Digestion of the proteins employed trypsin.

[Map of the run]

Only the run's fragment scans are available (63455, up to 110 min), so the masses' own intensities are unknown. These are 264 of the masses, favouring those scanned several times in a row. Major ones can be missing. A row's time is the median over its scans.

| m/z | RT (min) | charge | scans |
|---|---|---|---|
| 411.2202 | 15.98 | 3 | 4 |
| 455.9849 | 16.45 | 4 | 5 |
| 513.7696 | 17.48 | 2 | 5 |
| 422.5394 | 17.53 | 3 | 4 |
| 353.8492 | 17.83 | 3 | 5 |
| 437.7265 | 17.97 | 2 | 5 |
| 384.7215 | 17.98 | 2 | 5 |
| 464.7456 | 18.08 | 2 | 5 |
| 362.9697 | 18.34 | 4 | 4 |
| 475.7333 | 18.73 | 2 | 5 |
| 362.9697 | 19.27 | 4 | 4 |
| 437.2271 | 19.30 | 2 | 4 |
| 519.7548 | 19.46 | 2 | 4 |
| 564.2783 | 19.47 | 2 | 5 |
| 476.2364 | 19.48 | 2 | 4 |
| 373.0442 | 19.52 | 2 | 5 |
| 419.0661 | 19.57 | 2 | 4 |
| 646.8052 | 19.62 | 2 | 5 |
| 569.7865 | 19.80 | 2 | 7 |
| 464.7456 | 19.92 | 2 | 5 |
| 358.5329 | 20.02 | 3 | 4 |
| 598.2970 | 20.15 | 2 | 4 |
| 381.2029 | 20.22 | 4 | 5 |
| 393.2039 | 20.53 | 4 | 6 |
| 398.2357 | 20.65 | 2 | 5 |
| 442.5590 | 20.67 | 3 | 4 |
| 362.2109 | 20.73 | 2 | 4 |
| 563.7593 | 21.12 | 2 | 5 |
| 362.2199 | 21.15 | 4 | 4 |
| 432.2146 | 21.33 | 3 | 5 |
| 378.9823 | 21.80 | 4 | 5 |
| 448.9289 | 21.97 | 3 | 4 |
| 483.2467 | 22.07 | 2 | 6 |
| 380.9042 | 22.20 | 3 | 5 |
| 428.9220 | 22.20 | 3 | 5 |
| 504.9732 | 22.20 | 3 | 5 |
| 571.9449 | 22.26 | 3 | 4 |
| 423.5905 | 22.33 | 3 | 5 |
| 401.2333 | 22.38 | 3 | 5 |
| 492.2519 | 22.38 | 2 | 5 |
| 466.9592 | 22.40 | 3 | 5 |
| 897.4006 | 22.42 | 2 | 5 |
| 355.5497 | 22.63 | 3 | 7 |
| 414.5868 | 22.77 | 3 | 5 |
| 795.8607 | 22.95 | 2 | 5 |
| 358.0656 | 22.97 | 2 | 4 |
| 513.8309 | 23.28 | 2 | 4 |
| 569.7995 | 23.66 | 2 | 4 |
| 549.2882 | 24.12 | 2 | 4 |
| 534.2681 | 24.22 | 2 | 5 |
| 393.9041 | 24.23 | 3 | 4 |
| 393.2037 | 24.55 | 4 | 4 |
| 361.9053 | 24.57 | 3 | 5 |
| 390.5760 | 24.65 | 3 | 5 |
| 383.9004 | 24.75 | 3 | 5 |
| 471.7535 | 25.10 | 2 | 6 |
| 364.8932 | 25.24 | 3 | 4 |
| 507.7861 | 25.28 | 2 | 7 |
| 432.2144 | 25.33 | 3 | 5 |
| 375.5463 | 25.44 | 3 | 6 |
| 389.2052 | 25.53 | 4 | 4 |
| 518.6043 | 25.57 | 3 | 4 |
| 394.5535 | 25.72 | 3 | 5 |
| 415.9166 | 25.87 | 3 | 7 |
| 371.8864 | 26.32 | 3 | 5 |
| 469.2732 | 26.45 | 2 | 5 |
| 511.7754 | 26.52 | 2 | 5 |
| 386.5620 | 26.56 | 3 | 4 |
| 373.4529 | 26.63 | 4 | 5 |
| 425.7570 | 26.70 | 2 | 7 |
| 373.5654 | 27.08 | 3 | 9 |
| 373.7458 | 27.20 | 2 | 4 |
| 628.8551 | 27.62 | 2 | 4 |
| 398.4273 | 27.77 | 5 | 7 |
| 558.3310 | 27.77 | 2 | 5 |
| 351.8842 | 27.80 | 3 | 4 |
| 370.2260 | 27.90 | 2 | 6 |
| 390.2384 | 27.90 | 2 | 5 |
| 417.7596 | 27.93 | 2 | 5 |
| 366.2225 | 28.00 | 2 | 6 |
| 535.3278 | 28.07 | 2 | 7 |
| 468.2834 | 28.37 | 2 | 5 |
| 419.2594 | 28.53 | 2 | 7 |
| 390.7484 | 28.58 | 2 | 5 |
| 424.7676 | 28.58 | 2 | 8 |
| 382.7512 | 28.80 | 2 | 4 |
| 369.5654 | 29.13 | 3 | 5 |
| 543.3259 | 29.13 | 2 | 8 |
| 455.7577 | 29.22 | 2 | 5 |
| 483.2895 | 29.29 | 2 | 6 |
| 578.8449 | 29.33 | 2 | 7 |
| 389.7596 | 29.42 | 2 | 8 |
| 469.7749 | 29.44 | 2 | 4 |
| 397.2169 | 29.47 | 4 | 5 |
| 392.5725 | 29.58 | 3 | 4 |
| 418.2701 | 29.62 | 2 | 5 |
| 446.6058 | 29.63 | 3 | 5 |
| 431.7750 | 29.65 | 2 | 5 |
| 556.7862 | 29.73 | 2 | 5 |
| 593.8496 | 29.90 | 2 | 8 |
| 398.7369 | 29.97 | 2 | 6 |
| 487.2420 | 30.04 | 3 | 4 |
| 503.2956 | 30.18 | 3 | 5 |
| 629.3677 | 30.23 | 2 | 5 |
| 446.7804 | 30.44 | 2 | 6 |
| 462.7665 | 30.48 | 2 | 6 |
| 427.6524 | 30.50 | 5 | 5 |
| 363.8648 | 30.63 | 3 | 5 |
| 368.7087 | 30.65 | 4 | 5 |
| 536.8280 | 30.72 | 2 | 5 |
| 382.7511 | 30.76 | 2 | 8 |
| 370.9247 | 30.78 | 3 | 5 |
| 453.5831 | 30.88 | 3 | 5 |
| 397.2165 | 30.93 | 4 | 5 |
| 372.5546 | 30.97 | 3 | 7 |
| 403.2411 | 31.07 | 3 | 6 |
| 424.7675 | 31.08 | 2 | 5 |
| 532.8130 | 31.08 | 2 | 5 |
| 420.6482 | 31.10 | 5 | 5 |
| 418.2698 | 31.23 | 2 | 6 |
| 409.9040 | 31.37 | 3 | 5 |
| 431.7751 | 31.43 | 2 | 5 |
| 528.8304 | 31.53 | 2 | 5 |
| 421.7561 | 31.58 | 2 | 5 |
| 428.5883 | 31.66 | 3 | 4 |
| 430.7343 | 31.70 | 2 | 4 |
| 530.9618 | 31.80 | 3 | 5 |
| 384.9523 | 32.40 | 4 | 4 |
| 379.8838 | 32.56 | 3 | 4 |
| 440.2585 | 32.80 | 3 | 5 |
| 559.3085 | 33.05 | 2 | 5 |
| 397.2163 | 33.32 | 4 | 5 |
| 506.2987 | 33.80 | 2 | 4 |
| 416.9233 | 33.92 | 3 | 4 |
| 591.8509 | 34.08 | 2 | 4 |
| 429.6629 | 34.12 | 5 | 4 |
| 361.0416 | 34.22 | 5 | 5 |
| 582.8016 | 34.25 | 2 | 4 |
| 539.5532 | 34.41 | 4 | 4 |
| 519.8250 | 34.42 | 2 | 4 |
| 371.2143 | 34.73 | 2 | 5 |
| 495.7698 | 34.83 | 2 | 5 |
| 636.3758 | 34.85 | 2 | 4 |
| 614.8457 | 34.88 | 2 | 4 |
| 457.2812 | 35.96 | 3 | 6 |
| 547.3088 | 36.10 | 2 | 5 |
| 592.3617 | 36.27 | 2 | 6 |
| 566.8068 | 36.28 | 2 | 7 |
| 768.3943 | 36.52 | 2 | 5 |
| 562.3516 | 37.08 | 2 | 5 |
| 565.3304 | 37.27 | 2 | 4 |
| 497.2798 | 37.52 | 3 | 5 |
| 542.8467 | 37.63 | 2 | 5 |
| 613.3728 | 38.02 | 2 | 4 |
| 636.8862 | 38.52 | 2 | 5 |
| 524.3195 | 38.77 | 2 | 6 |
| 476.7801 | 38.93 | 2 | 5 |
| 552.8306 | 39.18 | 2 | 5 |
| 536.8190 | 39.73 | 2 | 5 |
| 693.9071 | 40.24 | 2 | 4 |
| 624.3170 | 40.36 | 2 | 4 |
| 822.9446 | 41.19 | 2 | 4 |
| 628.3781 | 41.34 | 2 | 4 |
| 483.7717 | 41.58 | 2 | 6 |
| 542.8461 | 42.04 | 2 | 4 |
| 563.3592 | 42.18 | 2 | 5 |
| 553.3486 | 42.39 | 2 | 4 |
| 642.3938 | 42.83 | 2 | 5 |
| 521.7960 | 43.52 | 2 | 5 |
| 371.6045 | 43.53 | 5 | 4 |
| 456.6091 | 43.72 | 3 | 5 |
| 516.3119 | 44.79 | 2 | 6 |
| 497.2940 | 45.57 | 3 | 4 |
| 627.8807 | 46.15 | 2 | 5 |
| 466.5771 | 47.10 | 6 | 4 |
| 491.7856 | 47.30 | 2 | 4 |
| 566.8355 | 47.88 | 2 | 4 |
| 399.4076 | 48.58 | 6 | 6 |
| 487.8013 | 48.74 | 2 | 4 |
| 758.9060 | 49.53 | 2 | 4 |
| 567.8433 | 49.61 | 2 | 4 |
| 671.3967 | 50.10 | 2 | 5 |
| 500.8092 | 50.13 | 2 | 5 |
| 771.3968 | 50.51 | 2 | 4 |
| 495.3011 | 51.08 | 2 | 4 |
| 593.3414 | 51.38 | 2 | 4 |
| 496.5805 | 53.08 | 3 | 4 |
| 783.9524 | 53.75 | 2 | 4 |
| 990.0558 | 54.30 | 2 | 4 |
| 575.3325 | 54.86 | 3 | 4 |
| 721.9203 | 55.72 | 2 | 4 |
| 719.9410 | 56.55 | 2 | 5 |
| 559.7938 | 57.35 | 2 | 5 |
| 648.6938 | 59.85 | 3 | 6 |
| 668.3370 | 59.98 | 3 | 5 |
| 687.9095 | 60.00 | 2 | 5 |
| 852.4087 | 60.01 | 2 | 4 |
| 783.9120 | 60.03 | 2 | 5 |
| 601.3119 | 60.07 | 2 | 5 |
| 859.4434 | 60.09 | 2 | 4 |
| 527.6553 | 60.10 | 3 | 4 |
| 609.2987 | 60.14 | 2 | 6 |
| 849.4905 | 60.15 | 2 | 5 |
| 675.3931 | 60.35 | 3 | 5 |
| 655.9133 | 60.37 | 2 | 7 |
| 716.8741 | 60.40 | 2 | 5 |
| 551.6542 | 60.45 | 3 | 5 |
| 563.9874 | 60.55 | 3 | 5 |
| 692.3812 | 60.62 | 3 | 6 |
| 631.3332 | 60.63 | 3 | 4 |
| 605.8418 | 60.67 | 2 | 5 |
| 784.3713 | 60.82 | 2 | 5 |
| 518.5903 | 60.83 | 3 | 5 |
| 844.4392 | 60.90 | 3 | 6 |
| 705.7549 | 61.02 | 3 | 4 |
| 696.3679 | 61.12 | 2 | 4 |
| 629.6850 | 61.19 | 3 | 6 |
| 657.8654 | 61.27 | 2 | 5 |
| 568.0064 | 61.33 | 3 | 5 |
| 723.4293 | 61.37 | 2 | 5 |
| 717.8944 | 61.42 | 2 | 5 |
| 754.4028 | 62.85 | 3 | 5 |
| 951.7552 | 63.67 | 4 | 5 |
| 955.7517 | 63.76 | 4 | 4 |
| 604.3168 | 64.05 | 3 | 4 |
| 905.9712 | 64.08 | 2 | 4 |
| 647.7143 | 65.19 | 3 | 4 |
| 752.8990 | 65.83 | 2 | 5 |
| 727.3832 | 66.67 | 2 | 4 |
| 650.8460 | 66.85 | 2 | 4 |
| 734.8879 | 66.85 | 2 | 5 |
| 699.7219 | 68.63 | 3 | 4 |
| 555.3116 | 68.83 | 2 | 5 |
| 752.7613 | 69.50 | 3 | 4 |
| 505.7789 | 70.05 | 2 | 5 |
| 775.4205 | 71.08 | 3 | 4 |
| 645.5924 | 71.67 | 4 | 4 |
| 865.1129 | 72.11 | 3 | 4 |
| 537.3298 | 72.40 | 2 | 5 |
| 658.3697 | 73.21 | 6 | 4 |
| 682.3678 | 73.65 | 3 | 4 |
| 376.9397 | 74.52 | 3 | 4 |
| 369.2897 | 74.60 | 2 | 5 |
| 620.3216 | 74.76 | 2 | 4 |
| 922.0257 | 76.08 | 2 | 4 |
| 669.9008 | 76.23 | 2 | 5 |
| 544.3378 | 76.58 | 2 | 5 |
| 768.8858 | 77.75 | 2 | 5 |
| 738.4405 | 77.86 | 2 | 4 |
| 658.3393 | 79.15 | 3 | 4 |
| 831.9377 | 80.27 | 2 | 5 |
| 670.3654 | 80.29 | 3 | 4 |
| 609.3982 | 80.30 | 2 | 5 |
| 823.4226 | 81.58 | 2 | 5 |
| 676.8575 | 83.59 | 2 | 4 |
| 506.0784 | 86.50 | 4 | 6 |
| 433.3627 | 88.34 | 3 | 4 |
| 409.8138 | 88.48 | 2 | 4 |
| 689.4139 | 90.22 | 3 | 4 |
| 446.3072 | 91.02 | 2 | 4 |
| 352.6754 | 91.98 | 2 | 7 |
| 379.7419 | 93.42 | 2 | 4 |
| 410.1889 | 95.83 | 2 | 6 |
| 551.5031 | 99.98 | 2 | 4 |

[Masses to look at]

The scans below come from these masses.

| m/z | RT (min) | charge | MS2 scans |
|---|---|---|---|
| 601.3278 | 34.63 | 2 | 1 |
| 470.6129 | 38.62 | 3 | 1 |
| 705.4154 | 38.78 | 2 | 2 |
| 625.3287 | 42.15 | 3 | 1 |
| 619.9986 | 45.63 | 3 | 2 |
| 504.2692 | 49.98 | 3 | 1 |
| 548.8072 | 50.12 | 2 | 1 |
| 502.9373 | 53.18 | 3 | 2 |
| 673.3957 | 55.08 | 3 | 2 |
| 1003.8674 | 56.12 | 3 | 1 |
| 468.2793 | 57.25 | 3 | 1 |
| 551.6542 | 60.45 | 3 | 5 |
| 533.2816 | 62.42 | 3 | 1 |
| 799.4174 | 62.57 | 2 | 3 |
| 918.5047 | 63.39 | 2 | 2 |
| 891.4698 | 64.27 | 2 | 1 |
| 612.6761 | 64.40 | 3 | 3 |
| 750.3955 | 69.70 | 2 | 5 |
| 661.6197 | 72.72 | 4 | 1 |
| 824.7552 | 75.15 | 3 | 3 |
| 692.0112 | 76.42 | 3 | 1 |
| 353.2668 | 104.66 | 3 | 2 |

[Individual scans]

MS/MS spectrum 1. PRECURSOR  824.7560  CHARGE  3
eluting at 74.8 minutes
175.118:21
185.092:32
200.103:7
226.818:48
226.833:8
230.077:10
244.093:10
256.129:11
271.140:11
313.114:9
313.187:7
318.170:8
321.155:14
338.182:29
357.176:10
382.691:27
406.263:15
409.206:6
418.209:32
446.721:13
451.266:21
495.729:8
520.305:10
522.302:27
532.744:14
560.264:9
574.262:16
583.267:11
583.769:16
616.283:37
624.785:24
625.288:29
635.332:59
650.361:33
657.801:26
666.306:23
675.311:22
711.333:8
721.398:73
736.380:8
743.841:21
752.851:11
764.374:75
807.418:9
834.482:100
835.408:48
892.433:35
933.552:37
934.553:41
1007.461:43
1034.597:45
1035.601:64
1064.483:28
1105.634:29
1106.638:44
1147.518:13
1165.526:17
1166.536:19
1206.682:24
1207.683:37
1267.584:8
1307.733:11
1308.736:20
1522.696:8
Best match: [+304.2071]-TNDEAGDGTTTATVLAQAIYR
Estimated confidence: 0.99
Not ruled out: none
Annotated peaks:
y1 175.118
int. AQ 200.103
int. ND 230.077
int. AGD 244.093
int. AQA 271.140
int. LAQ 313.187
y2-NH3 321.155
y2 338.182
b1 406.263
y3 451.266
b2 520.305
y4 522.302
b3 635.332
y5 650.361
y6 721.398
a4 736.380
b4 764.374
a5 807.418
y7 834.482
b5 835.408
b6 892.433
y8 933.552
y8 isotope 934.553
b7 1007.461
y9 1034.597
b8 1064.483
y10 1105.634
b9-H2O 1147.518
b9 1165.526
b9 isotope 1166.536
y11 1206.682
y12 1307.733

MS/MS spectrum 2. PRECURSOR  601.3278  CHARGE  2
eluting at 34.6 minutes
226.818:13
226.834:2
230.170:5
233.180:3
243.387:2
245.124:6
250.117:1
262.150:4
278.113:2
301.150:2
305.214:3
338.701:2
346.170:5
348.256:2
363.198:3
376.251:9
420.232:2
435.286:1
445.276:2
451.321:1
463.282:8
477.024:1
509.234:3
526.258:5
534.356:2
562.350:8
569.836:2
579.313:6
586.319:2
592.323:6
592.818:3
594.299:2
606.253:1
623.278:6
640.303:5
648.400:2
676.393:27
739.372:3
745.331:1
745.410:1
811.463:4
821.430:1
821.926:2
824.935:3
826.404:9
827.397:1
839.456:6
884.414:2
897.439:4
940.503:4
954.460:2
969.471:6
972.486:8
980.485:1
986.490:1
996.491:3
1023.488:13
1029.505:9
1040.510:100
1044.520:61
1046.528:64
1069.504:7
Best match: [+304.2071]-ASVNYTSR
Estimated confidence: 0.99
Not ruled out: none
Annotated peaks:
y2-NH3 245.124
y2 262.150
int. SVN 301.150
tag ion 305.214
y3-NH3 346.170
a1 348.256
y3 363.198
b1 376.251
a2 435.286
b2-H2O 445.276
b2 463.282
y4-NH3 509.234
y4 526.258
a3 534.356
b3 562.350
prec-H2O++ 592.323
prec-NH3++ 592.818
y5-NH3 623.278
y5 640.303
a4 648.400
b4 676.393
y6 739.372
a5 811.463
y7 826.404
b5 839.456
b6 940.503

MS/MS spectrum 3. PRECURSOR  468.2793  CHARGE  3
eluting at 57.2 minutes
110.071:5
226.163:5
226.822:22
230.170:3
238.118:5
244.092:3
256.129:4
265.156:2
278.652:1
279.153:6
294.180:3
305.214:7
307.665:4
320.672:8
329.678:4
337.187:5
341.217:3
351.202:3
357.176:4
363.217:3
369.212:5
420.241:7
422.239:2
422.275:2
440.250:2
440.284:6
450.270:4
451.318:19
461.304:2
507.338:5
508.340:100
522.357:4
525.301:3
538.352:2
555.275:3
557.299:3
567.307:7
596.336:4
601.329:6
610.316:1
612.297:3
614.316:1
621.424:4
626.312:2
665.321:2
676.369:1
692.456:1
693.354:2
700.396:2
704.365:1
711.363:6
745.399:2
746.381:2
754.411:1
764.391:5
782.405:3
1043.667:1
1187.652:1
Best match: VGPTLGADAIGK[+304.2071]
Estimated confidence: 0.99
Not ruled out: none
Annotated peaks:
y1++ 226.163
int. GPT-H2O 238.118
int. GAD 244.092
int. GPT 256.129
tag ion 305.214
b4-H2O 337.187
int. LGAD 357.176
int. GPTL 369.212
int. PTLGA 440.250
b5-H2O 450.270
y1 451.318
y2 508.340
b6 525.301
int. PTLGAD 555.275
b7 596.336
y3 621.424
y4 692.456
b8-H2O 693.354
b8 711.363
a9 754.411
b9-H2O 764.391
b9 782.405

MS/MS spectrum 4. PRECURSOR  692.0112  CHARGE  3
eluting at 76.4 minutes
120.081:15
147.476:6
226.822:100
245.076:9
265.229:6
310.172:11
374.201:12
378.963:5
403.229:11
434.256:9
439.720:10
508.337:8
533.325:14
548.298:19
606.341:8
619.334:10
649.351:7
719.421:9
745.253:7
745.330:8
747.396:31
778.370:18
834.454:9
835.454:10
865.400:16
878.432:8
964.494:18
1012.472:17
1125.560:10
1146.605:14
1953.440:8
Best match: [+304.2071]-ENAQMALFSPYDVER
Estimated confidence: 0.99
Not ruled out: none
Annotated peaks:
immonium F 120.081
y3 403.229
b1 434.256
b2 548.298
b3 619.334
b4 747.396
y6 778.370
y7 865.400
b5 878.432
y8 1012.472
y9 1125.560

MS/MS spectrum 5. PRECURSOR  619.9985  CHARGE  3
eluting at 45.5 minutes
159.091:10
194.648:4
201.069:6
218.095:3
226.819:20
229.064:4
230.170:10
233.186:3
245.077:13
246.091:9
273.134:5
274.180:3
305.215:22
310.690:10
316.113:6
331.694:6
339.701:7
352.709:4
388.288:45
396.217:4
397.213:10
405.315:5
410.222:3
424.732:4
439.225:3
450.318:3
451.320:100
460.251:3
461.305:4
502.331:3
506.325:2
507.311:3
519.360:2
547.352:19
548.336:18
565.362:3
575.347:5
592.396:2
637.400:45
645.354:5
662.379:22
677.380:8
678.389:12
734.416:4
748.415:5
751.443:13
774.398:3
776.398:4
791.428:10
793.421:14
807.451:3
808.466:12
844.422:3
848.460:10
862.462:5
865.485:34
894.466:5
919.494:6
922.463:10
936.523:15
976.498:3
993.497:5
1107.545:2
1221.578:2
Best match: MNK[+304.2071]DEAGGNWK[+304.2071]
Estimated confidence: 0.99
Not ruled out: none
Annotated peaks:
immonium W 159.091
a2 218.095
b2-NH3 229.064
int. DE 245.077
b2 246.091
tag ion 305.215
y2-NH3++ 310.690
int. DEA 316.113
b3++ 339.701
b4++ 397.213
y5-NH3++ 424.732
y1 451.320
y6-NH3++ 460.251
int. NK[+304.2071]-CO 519.360
int. NK[+304.2071] 547.352
int. K[+304.2071]D 548.336
y2 637.400
int. NK[+304.2071]D 662.379
int. K[+304.2071]DE 677.380
b3 678.389
y3-NH3 734.416
int. K[+304.2071]DEA 748.415
y3 751.443
b4-NH3 776.398
int. NK[+304.2071]DE 791.428
b4 793.421
y4 808.466
y5-NH3 848.460
y5 865.485
a5 894.466
y6-NH3 919.494
b5 922.463
y6 936.523
b6 993.497
b8 1107.545
b9 1221.578

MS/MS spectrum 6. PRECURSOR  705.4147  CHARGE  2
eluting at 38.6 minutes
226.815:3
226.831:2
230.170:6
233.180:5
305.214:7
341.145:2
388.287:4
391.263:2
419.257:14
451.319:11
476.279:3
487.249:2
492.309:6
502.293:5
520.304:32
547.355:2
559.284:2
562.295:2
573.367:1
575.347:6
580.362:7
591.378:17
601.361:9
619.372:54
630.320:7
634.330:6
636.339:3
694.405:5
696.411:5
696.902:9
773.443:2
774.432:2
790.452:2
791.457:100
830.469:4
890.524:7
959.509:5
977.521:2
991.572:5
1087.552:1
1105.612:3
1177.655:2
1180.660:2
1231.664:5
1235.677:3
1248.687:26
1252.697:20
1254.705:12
Best match: [+304.2071]-NTVPNEK[+304.2071]
Estimated confidence: 0.99
Not ruled out: none
Annotated peaks:
tag ion 305.214
int. PNE 341.145
a1 391.263
b1 419.257
y1 451.319
a2 492.309
b2-H2O 502.293
b2 520.304
y2 580.362
a3 591.378
b3-H2O 601.361
b3 619.372
y3 694.405
prec-H2O++ 696.411
prec-NH3++ 696.902
y4-H2O 773.443
y4-NH3 774.432
y4 791.457
b5 830.469
y5 890.524
b6 959.509
y6 991.572

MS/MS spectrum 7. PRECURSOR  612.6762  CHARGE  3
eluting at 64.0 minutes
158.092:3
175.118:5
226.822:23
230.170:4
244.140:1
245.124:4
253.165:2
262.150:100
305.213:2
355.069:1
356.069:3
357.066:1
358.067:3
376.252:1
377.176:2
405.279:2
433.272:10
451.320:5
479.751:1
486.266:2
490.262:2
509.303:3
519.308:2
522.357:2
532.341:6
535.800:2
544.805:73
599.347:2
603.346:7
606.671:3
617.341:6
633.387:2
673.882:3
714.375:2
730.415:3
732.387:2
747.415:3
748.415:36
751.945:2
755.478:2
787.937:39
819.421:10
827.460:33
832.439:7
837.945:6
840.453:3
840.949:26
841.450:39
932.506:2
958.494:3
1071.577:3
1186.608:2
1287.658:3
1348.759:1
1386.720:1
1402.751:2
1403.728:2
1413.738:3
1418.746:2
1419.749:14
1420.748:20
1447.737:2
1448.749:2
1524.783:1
Best match: [+304.2071]-QVTDLRSELLDSR
Estimated confidence: 0.99
Not ruled out: none
Annotated peaks:
y1-NH3 158.092
y1 175.118
y2-H2O 244.140
y2-NH3 245.124
y2 262.150
tag ion 305.213
y3 377.176
a1 405.279
b1 433.272
y8-NH3++ 479.751
int. TDLR 486.266
y4 490.262
b6++ 509.303
b2 532.341
y9-H2O++ 535.800
y9++ 544.805
y5 603.346
prec-H2O+++ 606.671
b8++ 617.341
b3 633.387
b9++ 673.882
y6-H2O 714.375
y6 732.387
b4 748.415
b11++ 787.937
y7 819.421
y8-NH3 958.494
y9-NH3 1071.577
y10-NH3 1186.608
y11-NH3 1287.658
y12-NH3 1386.720

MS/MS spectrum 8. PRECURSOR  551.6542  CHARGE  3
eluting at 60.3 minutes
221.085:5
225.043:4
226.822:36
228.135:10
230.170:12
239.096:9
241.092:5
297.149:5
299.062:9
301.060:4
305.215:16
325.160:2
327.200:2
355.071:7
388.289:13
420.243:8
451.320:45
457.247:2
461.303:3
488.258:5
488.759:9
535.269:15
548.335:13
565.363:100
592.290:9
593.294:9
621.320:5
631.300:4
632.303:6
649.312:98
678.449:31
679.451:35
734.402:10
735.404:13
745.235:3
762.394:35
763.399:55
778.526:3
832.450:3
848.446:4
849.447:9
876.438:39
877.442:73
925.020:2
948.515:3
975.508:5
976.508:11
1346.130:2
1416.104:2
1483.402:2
Best match: [+304.2071]-DDGGLNVINK[+304.2071]
Estimated confidence: 0.80
Not ruled out: [+304.2071]-DDGGLNVLNK[+304.2071] (prob. 0.20)
Annotated peaks, taking the likeliest candidate:
int. LN 228.135
tag ion 305.215
b1 420.243
y1 451.320
b2 535.269
y2-NH3 548.335
y2 565.363
b3 592.290
a4 621.320
b4-H2O 631.300
b4 649.312
y3 678.449
a5 734.402
b5 762.394
a6 848.446
b6 876.438
b7 975.508

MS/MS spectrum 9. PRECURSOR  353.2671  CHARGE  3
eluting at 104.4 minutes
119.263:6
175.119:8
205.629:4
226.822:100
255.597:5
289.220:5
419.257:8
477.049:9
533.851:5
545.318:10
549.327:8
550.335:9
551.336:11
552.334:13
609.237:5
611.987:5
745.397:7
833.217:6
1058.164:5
Best match: unknown

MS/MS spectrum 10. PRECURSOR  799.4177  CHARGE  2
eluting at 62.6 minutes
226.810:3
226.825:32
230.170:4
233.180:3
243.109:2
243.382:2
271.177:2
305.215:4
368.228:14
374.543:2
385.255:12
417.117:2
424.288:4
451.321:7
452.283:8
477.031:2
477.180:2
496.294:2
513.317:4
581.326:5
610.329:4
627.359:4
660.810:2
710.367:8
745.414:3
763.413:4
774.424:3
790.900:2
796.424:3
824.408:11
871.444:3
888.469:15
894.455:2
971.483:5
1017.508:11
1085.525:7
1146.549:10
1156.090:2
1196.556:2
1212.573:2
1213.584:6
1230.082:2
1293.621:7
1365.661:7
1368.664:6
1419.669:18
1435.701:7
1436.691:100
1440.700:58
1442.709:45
Best match: [+304.2071]-FEENFNQPIR
Estimated confidence: 0.99
Not ruled out: none
Annotated peaks:
y2-NH3 271.177
tag ion 305.215
y3-NH3 368.228
y3 385.255
a1 424.288
b1 452.283
y4-NH3 496.294
y4 513.317
b2 581.326
y5-NH3 610.329
y5 627.359
b3 710.367
y6 774.424
prec-NH3++ 790.900
b4 824.408
y7-NH3 871.444
y7 888.469
b5 971.483
y8 1017.508
b6 1085.525
y9 1146.549
b7-NH3 1196.556
b7 1213.584
b8-NH3 1293.621

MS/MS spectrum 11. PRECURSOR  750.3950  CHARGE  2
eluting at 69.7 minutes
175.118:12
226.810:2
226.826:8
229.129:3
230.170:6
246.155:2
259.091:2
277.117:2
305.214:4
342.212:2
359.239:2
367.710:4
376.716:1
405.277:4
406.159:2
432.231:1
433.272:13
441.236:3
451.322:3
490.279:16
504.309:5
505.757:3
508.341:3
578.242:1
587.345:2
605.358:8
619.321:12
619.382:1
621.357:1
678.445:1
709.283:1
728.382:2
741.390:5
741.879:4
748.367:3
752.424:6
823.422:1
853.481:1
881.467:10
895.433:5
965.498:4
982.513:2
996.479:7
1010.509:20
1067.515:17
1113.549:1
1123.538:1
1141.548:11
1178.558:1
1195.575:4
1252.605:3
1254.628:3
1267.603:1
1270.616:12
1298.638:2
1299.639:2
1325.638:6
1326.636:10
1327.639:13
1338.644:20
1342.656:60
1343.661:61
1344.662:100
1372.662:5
Best match: [+304.2071]-QATFEEMIAR
Estimated confidence: 0.99
Not ruled out: none
Annotated peaks:
y1 175.118
y2-NH3 229.129
y2 246.155
tag ion 305.214
y3-NH3 342.212
y3 359.239
a1 405.277
int. FEE 406.159
b1 433.272
y4 490.279
b2 504.309
b3-H2O 587.345
b3 605.358
y5 619.321
prec-H2O++ 741.390
prec-NH3++ 741.879
y6 748.367
b4 752.424
b5 881.467
y7 895.433
a6 982.513
y8 996.479
b6 1010.509
y9 1067.515
a7 1113.549
b7-H2O 1123.538
b7 1141.548
b8 1254.628

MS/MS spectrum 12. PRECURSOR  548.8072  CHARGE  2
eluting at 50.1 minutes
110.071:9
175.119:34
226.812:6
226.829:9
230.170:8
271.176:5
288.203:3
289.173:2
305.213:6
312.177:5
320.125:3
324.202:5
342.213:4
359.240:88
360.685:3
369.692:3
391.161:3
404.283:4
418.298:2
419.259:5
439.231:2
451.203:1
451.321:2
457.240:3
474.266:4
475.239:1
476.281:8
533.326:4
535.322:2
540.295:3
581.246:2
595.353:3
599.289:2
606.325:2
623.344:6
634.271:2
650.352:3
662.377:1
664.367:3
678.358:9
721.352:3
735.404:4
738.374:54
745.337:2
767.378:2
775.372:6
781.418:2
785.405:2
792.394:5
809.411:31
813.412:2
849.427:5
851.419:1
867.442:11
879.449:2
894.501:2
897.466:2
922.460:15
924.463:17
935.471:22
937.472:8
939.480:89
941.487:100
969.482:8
Best match: [+304.2071]-NGFDAIR
Estimated confidence: 0.60
Not ruled out: [+304.2071]-NGFDALR (prob. 0.35)
Annotated peaks, taking the likeliest candidate:
y1 175.119
y2-NH3 271.176
y2 288.203
tag ion 305.213
int. GFD 320.125
y3-NH3 342.213
y3 359.240
int. GFDA 391.161
b1 419.259
y4-NH3 457.240
y4 474.266
b2 476.281
prec-NH3++ 540.295
a3 595.353
b3-NH3 606.325
b3 623.344
y6 678.358
b4-NH3 721.352
b4 738.374
a5 781.418
b5 809.411

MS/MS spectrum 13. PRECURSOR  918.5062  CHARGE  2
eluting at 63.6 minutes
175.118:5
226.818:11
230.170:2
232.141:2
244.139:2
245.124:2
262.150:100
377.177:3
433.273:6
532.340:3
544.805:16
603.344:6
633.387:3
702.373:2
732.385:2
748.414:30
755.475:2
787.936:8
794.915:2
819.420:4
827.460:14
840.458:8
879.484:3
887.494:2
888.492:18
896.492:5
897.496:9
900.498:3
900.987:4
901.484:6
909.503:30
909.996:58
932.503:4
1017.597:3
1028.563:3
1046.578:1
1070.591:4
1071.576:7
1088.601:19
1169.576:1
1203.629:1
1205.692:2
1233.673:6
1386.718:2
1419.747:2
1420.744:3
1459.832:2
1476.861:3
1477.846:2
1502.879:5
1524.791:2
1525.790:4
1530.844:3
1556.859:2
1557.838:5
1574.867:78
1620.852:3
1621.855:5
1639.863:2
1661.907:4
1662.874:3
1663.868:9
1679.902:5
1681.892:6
Same neutral mass as scan 7, in a different charge state and at about the same time. Recurring here: that scan's b11++, y1, y2, y3, y5, y6, y7 and y9++.
Best match: [+304.2071]-QVTDLRSELLDSR
Estimated confidence: 0.99
Not ruled out: none
Annotated peaks:
y1 175.118
y2-H2O 244.139
y2-NH3 245.124
y2 262.150
y3 377.177
b1 433.273
b2 532.340
y9++ 544.805
y5 603.344
b3 633.387
y12++ 702.373
y6 732.385
b4 748.414
b11++ 787.936
y7 819.420
prec-H2O++ 909.503
prec-NH3++ 909.996
b6 1017.597
y9-H2O 1070.591
y9-NH3 1071.576
y9 1088.601
y10 1203.629
b8 1233.673
y12-NH3 1386.718
b10 1459.832
b11-H2O 1556.859
b11-NH3 1557.838
b11 1574.867
b12 1661.907

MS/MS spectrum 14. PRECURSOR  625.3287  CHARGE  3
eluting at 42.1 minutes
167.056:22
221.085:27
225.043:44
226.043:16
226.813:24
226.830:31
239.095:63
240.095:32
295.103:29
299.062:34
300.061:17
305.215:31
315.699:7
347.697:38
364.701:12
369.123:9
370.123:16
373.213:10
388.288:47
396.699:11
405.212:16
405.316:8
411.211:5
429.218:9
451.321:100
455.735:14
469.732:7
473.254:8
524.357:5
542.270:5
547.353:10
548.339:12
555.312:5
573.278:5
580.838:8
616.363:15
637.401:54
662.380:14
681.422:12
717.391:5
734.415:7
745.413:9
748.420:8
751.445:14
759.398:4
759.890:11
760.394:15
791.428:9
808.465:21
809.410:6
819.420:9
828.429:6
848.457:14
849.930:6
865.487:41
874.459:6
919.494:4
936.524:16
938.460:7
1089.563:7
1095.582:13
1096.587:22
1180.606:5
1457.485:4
Relative to scan 5, the neutral mass is about 15.99 Da heavier. The peaks in common include scan 5's y1, y2, y3, y4, y5 and y6. Moved by the same mass, divided by the ion's charge: that scan's b3++ to 347.697, b4 to 809.410, b4++ to 405.212, b5 to 938.460.
Best match: M[+15.9949]NK[+304.2071]DEAGGNWK[+304.2071]
Estimated confidence: 0.99
Not ruled out: none
Annotated peaks:
tag ion 305.215
b3++ 347.697
b4-NH3++ 396.699
b4++ 405.212
y1 451.321
b5++ 469.732
y2 637.401
int. NK[+304.2071]D 662.380
y3-NH3 734.415
b4-CH4SO 745.413
int. K[+304.2071]DEA 748.420
y3 751.445
int. NK[+304.2071]DE 791.428
y4 808.465
b4 809.410
y5-NH3 848.457
y5 865.487
b5-CH4SO 874.459
y6-NH3 919.494
y6 936.524
b5 938.460

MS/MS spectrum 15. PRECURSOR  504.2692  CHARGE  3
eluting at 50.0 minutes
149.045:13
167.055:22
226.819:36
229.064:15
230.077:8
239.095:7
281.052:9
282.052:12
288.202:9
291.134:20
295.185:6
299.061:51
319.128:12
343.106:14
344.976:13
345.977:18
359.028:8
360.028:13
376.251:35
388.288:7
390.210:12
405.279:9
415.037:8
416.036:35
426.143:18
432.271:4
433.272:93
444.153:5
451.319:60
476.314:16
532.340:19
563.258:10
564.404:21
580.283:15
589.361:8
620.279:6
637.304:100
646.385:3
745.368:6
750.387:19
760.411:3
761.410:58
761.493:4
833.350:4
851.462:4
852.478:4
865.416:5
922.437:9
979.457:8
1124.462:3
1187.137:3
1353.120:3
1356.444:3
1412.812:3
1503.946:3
Best match: [+304.2071]-QVGGDIGW[+3.9949]QSR
Estimated confidence: 0.90
Not ruled out: none
Annotated peaks:
int. GGD 230.077
y3 390.210
a1 405.279
b1 433.272
b2 532.340
y4-NH3 563.258
y4 580.283
b3 589.361
y5-NH3 620.279
y5 637.304
b4 646.385
y6 750.387
b5 761.410
y7 865.416
y8 922.437
y9 979.457

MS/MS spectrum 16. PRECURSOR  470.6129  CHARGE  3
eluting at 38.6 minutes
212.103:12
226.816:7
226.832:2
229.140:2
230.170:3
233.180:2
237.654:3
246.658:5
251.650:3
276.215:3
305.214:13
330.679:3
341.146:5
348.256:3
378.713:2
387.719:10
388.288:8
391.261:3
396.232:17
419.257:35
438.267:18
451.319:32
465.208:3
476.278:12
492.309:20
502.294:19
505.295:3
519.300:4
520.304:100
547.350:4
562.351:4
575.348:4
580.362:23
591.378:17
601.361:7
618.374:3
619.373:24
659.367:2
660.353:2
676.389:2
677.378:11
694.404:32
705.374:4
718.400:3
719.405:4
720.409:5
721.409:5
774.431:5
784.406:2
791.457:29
The same neutral mass as scan 6, at another charge and at about the same time. The peaks in common include scan 6's b1, b2, b3, y1, y2, y3 and y4.
Best match: [+304.2071]-NTVPNEK[+304.2071]
Estimated confidence: 0.98
Not ruled out: none
Annotated peaks:
int. PN 212.103
tag ion 305.214
int. PNE 341.146
y4-NH3++ 387.719
a1 391.261
y4++ 396.232
b1 419.257
y1 451.319
a2 492.309
b2-H2O 502.294
b2 520.304
y2-H2O 562.351
y2 580.362
a3 591.378
b3-H2O 601.361
b3 619.373
y3-H2O 676.389
y3-NH3 677.378
y3 694.404
y4-NH3 774.431
y4 791.457

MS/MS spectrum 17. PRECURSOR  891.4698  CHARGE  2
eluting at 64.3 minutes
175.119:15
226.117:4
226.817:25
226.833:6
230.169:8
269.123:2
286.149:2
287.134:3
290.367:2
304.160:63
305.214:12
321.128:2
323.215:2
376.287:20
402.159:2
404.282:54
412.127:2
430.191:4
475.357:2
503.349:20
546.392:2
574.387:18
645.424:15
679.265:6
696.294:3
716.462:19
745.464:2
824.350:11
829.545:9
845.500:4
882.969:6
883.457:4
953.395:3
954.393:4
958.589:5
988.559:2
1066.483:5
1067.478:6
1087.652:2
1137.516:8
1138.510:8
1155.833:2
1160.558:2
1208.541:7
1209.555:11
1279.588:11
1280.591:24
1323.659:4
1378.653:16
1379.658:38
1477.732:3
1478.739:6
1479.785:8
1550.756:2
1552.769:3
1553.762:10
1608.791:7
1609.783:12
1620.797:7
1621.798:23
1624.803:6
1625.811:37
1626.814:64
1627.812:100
Best match: [+304.2071]-VVAAAIEQNYDER
Estimated confidence: 0.99
Not ruled out: none
Annotated peaks:
y1 175.119
y2-H2O 286.149
y2-NH3 287.134
y2 304.160
tag ion 305.214
a1 376.287
y3-NH3 402.159
b1 404.282
a2 475.357
b2 503.349
a3 546.392
b3 574.387
b4 645.424
y5-NH3 679.265
y5 696.294
b5 716.462
y6 824.350
b6 829.545
y7 953.395
y7 isotope 954.393
b7 958.589
y8 1066.483
y8 isotope 1067.478
y9 1137.516
y9 isotope 1138.510
y10 1208.541
y10 isotope 1209.555
y11 1279.588
y12 1378.653

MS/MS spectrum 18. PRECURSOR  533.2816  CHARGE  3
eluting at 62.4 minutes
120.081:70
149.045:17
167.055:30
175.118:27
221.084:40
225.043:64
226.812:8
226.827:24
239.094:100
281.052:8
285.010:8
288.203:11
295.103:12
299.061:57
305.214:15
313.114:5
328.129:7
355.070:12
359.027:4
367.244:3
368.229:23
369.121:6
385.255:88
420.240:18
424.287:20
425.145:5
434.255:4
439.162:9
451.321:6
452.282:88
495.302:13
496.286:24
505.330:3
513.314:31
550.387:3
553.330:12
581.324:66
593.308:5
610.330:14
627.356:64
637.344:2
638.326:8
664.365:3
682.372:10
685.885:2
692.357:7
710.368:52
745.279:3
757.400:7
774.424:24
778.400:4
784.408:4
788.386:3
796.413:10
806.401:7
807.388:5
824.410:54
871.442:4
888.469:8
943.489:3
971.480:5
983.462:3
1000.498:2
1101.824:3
The same neutral mass as scan 10, in a different charge state and at about the same time. Shared peaks include that scan's b3, b4, b5, y3, y4, y5, y6 and y7.
Best match: [+304.2071]-FEENFNQPIR
Estimated confidence: 0.99
Not ruled out: none
Annotated peaks:
immonium F 120.081
y1 175.118
y2 288.203
tag ion 305.214
y3-H2O 367.244
y3-NH3 368.229
y3 385.255
a1 424.287
b1 452.282
y4-H2O 495.302
y4-NH3 496.286
y4 513.314
a2 553.330
b2 581.324
y5-NH3 610.330
y5 627.356
a3 682.372
b3-H2O 692.357
b3 710.368
y6-NH3 757.400
y6 774.424
a4 796.413
b4-H2O 806.401
b4-NH3 807.388
b4 824.410
y7-NH3 871.442
y7 888.469
a5 943.489
b5 971.480

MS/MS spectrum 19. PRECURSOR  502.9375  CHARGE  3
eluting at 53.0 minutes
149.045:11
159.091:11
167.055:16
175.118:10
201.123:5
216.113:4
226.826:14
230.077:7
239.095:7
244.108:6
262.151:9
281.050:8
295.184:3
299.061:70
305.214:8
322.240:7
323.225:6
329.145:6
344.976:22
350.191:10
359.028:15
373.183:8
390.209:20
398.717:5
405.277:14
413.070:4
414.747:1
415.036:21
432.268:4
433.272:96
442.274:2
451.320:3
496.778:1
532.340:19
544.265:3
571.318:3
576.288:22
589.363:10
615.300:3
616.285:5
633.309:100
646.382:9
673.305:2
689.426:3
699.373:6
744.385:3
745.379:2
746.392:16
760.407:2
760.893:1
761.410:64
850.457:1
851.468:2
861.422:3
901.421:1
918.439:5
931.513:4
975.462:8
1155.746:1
Against scan 15, this peptide measures about 4.00 Da lighter. Recurring here: scan 15's b1, b2, b3, b4, b5 and y3. Moved by the same mass: scan 15's y4 to 576.288, y5 to 633.309, y6 to 746.392, y7 to 861.422, y8 to 918.439.
Best match: [+304.2071]-QVGGDIGWQSR
Estimated confidence: 0.99
Not ruled out: none
Annotated peaks:
immonium W 159.091
y1 175.118
int. GW-CO 216.113
int. GGD 230.077
int. GW 244.108
y2 262.151
tag ion 305.214
int. VGGD 329.145
y3-NH3 373.183
y3 390.209
a1 405.277
b1 433.272
b2 532.340
y4 576.288
b3 589.363
y5-H2O 615.300
y5-NH3 616.285
y5 633.309
b4 646.382
b5-NH3 744.385
y6 746.392
b5 761.410
y7 861.422
y8-NH3 901.421
y8 918.439
b7 931.513
y9 975.462

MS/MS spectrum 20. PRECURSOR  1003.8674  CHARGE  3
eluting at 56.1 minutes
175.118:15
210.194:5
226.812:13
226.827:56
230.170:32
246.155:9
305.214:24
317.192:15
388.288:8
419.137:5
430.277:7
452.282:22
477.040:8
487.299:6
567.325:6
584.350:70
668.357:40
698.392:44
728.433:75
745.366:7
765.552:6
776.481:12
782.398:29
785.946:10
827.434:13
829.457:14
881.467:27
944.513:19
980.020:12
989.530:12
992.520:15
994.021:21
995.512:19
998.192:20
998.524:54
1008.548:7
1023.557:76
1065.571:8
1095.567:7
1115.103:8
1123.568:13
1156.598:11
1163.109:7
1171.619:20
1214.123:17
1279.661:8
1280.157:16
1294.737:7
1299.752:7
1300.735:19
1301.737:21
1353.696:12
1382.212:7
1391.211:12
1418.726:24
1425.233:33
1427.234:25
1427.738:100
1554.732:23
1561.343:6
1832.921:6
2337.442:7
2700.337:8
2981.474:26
Best match: [+304.2071]-FTDNVNQTQSDK[+304.2071]PVENPGIAAR
Estimated confidence: 0.99
Not ruled out: none
Annotated peaks:
y1 175.118
y2 246.155
tag ion 305.214
y3 317.192
y4 430.277
b1 452.282
y5 487.299
y6-NH3 567.325
y6 584.350
b3 668.357
y7 698.392
y11++ 728.433
b4 782.398
y12++ 785.946
y8 827.434
y13++ 829.457
b5 881.467
b12++ 994.021
b6 995.512
prec-NH3+++ 998.192
prec-NH3+++ isotope 998.524
y10 1023.557
a7 1095.567
b7 1123.568
b15++ 1156.598
y19-NH3++ 1163.109
y19++ 1171.619
y21++ 1279.661
y21++ isotope 1280.157
b11 1554.732

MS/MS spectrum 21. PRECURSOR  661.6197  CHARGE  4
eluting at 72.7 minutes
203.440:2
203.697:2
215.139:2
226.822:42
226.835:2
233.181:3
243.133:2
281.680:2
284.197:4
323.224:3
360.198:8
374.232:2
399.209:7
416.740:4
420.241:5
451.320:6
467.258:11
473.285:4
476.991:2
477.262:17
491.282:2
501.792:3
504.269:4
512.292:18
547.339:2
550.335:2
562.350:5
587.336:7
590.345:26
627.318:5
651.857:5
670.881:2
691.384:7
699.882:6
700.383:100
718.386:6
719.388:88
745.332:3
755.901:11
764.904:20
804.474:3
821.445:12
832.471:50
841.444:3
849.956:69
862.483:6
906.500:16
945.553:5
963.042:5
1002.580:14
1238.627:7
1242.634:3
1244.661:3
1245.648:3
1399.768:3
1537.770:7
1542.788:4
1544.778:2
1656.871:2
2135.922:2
Best match: [+304.2071]-DGIELLGLEPENK[+304.2071]DIHSR
Estimated confidence: 0.99
Not ruled out: none
Annotated peaks:
int. IE-CO 215.139
int. IE 243.133
int. LLG 284.197
y3 399.209
b1 420.241
y9+++ 467.258
b2 477.262
y4 512.292
a3 562.350
y7++ 587.336
b3 590.345
y5 627.318
y8++ 651.857
y9-H2O++ 691.384
y9++ 700.383
b4 719.388
y10-H2O++ 755.901
y10++ 764.904
a5 804.474
y11++ 821.445
b5 832.471
y12-NH3++ 841.444
y12++ 849.956
y13++ 906.500
b6 945.553
y14++ 963.042
b7 1002.580
y9 1399.768

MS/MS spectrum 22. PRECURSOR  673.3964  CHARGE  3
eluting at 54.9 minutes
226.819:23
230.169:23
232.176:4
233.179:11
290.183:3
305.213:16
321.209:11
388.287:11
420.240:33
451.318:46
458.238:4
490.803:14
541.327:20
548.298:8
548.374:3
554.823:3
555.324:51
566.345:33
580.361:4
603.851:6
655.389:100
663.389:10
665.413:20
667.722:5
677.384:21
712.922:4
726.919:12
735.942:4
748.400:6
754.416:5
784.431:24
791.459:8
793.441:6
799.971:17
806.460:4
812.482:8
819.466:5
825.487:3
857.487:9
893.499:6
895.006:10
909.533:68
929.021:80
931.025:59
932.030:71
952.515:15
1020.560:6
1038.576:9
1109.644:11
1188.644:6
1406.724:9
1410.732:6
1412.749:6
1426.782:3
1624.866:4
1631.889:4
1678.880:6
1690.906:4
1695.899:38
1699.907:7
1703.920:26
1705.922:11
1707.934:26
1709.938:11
Best match: [+304.2071]-DQK[+304.2071]EPFVDK[+304.2071]
Estimated confidence: 0.99
Not ruled out: none
Annotated peaks:
tag ion 305.213
b1 420.240
y1 451.318
b3++ 490.803
b2 548.298
b4++ 555.324
y2 566.345
b5++ 603.851
y3 665.413
prec-NH3+++ 667.722
b6++ 677.384
b7++ 726.919
y7++ 735.942
b8++ 784.431
y8-NH3++ 791.459
y8++ 799.971
y4 812.482
y5 909.533
y6-H2O 1020.560
y6 1038.576
b4 1109.644

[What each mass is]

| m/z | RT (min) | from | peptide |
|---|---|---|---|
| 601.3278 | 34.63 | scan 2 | [+304.2071]-ASVNYTSR |
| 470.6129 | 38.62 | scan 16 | [+304.2071]-NTVPNEK[+304.2071] |
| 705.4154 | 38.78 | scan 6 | [+304.2071]-NTVPNEK[+304.2071] |
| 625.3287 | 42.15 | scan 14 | M[+15.9949]NK[+304.2071]DEAGGNWK[+304.2071] |
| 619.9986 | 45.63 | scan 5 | MNK[+304.2071]DEAGGNWK[+304.2071] |
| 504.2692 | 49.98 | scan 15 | [+304.2071]-QVGGDIGW[+3.9949]QSR |
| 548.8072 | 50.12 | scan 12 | [+304.2071]-NGFDAIR (I or L uncertain) |
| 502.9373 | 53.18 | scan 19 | [+304.2071]-QVGGDIGWQSR |
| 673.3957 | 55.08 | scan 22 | [+304.2071]-DQK[+304.2071]EPFVDK[+304.2071] |
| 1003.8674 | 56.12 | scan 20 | [+304.2071]-FTDNVNQTQSDK[+304.2071]PVENPGIAAR |
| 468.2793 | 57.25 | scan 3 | VGPTLGADAIGK[+304.2071] |
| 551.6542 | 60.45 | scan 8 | [+304.2071]-DDGGLNVINK[+304.2071] (I or L uncertain) |
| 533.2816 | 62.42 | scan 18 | [+304.2071]-FEENFNQPIR |
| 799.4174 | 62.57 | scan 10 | [+304.2071]-FEENFNQPIR |
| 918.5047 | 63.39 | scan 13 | [+304.2071]-QVTDLRSELLDSR |
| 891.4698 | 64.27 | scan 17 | [+304.2071]-VVAAAIEQNYDER |
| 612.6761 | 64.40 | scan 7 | [+304.2071]-QVTDLRSELLDSR |
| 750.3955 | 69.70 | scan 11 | [+304.2071]-QATFEEMIAR |
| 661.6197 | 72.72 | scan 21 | [+304.2071]-DGIELLGLEPENK[+304.2071]DIHSR |
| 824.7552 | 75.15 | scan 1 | [+304.2071]-TNDEAGDGTTTATVLAQAIYR |
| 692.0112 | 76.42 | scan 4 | [+304.2071]-ENAQMALFSPYDVER |
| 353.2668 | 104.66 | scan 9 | unassigned |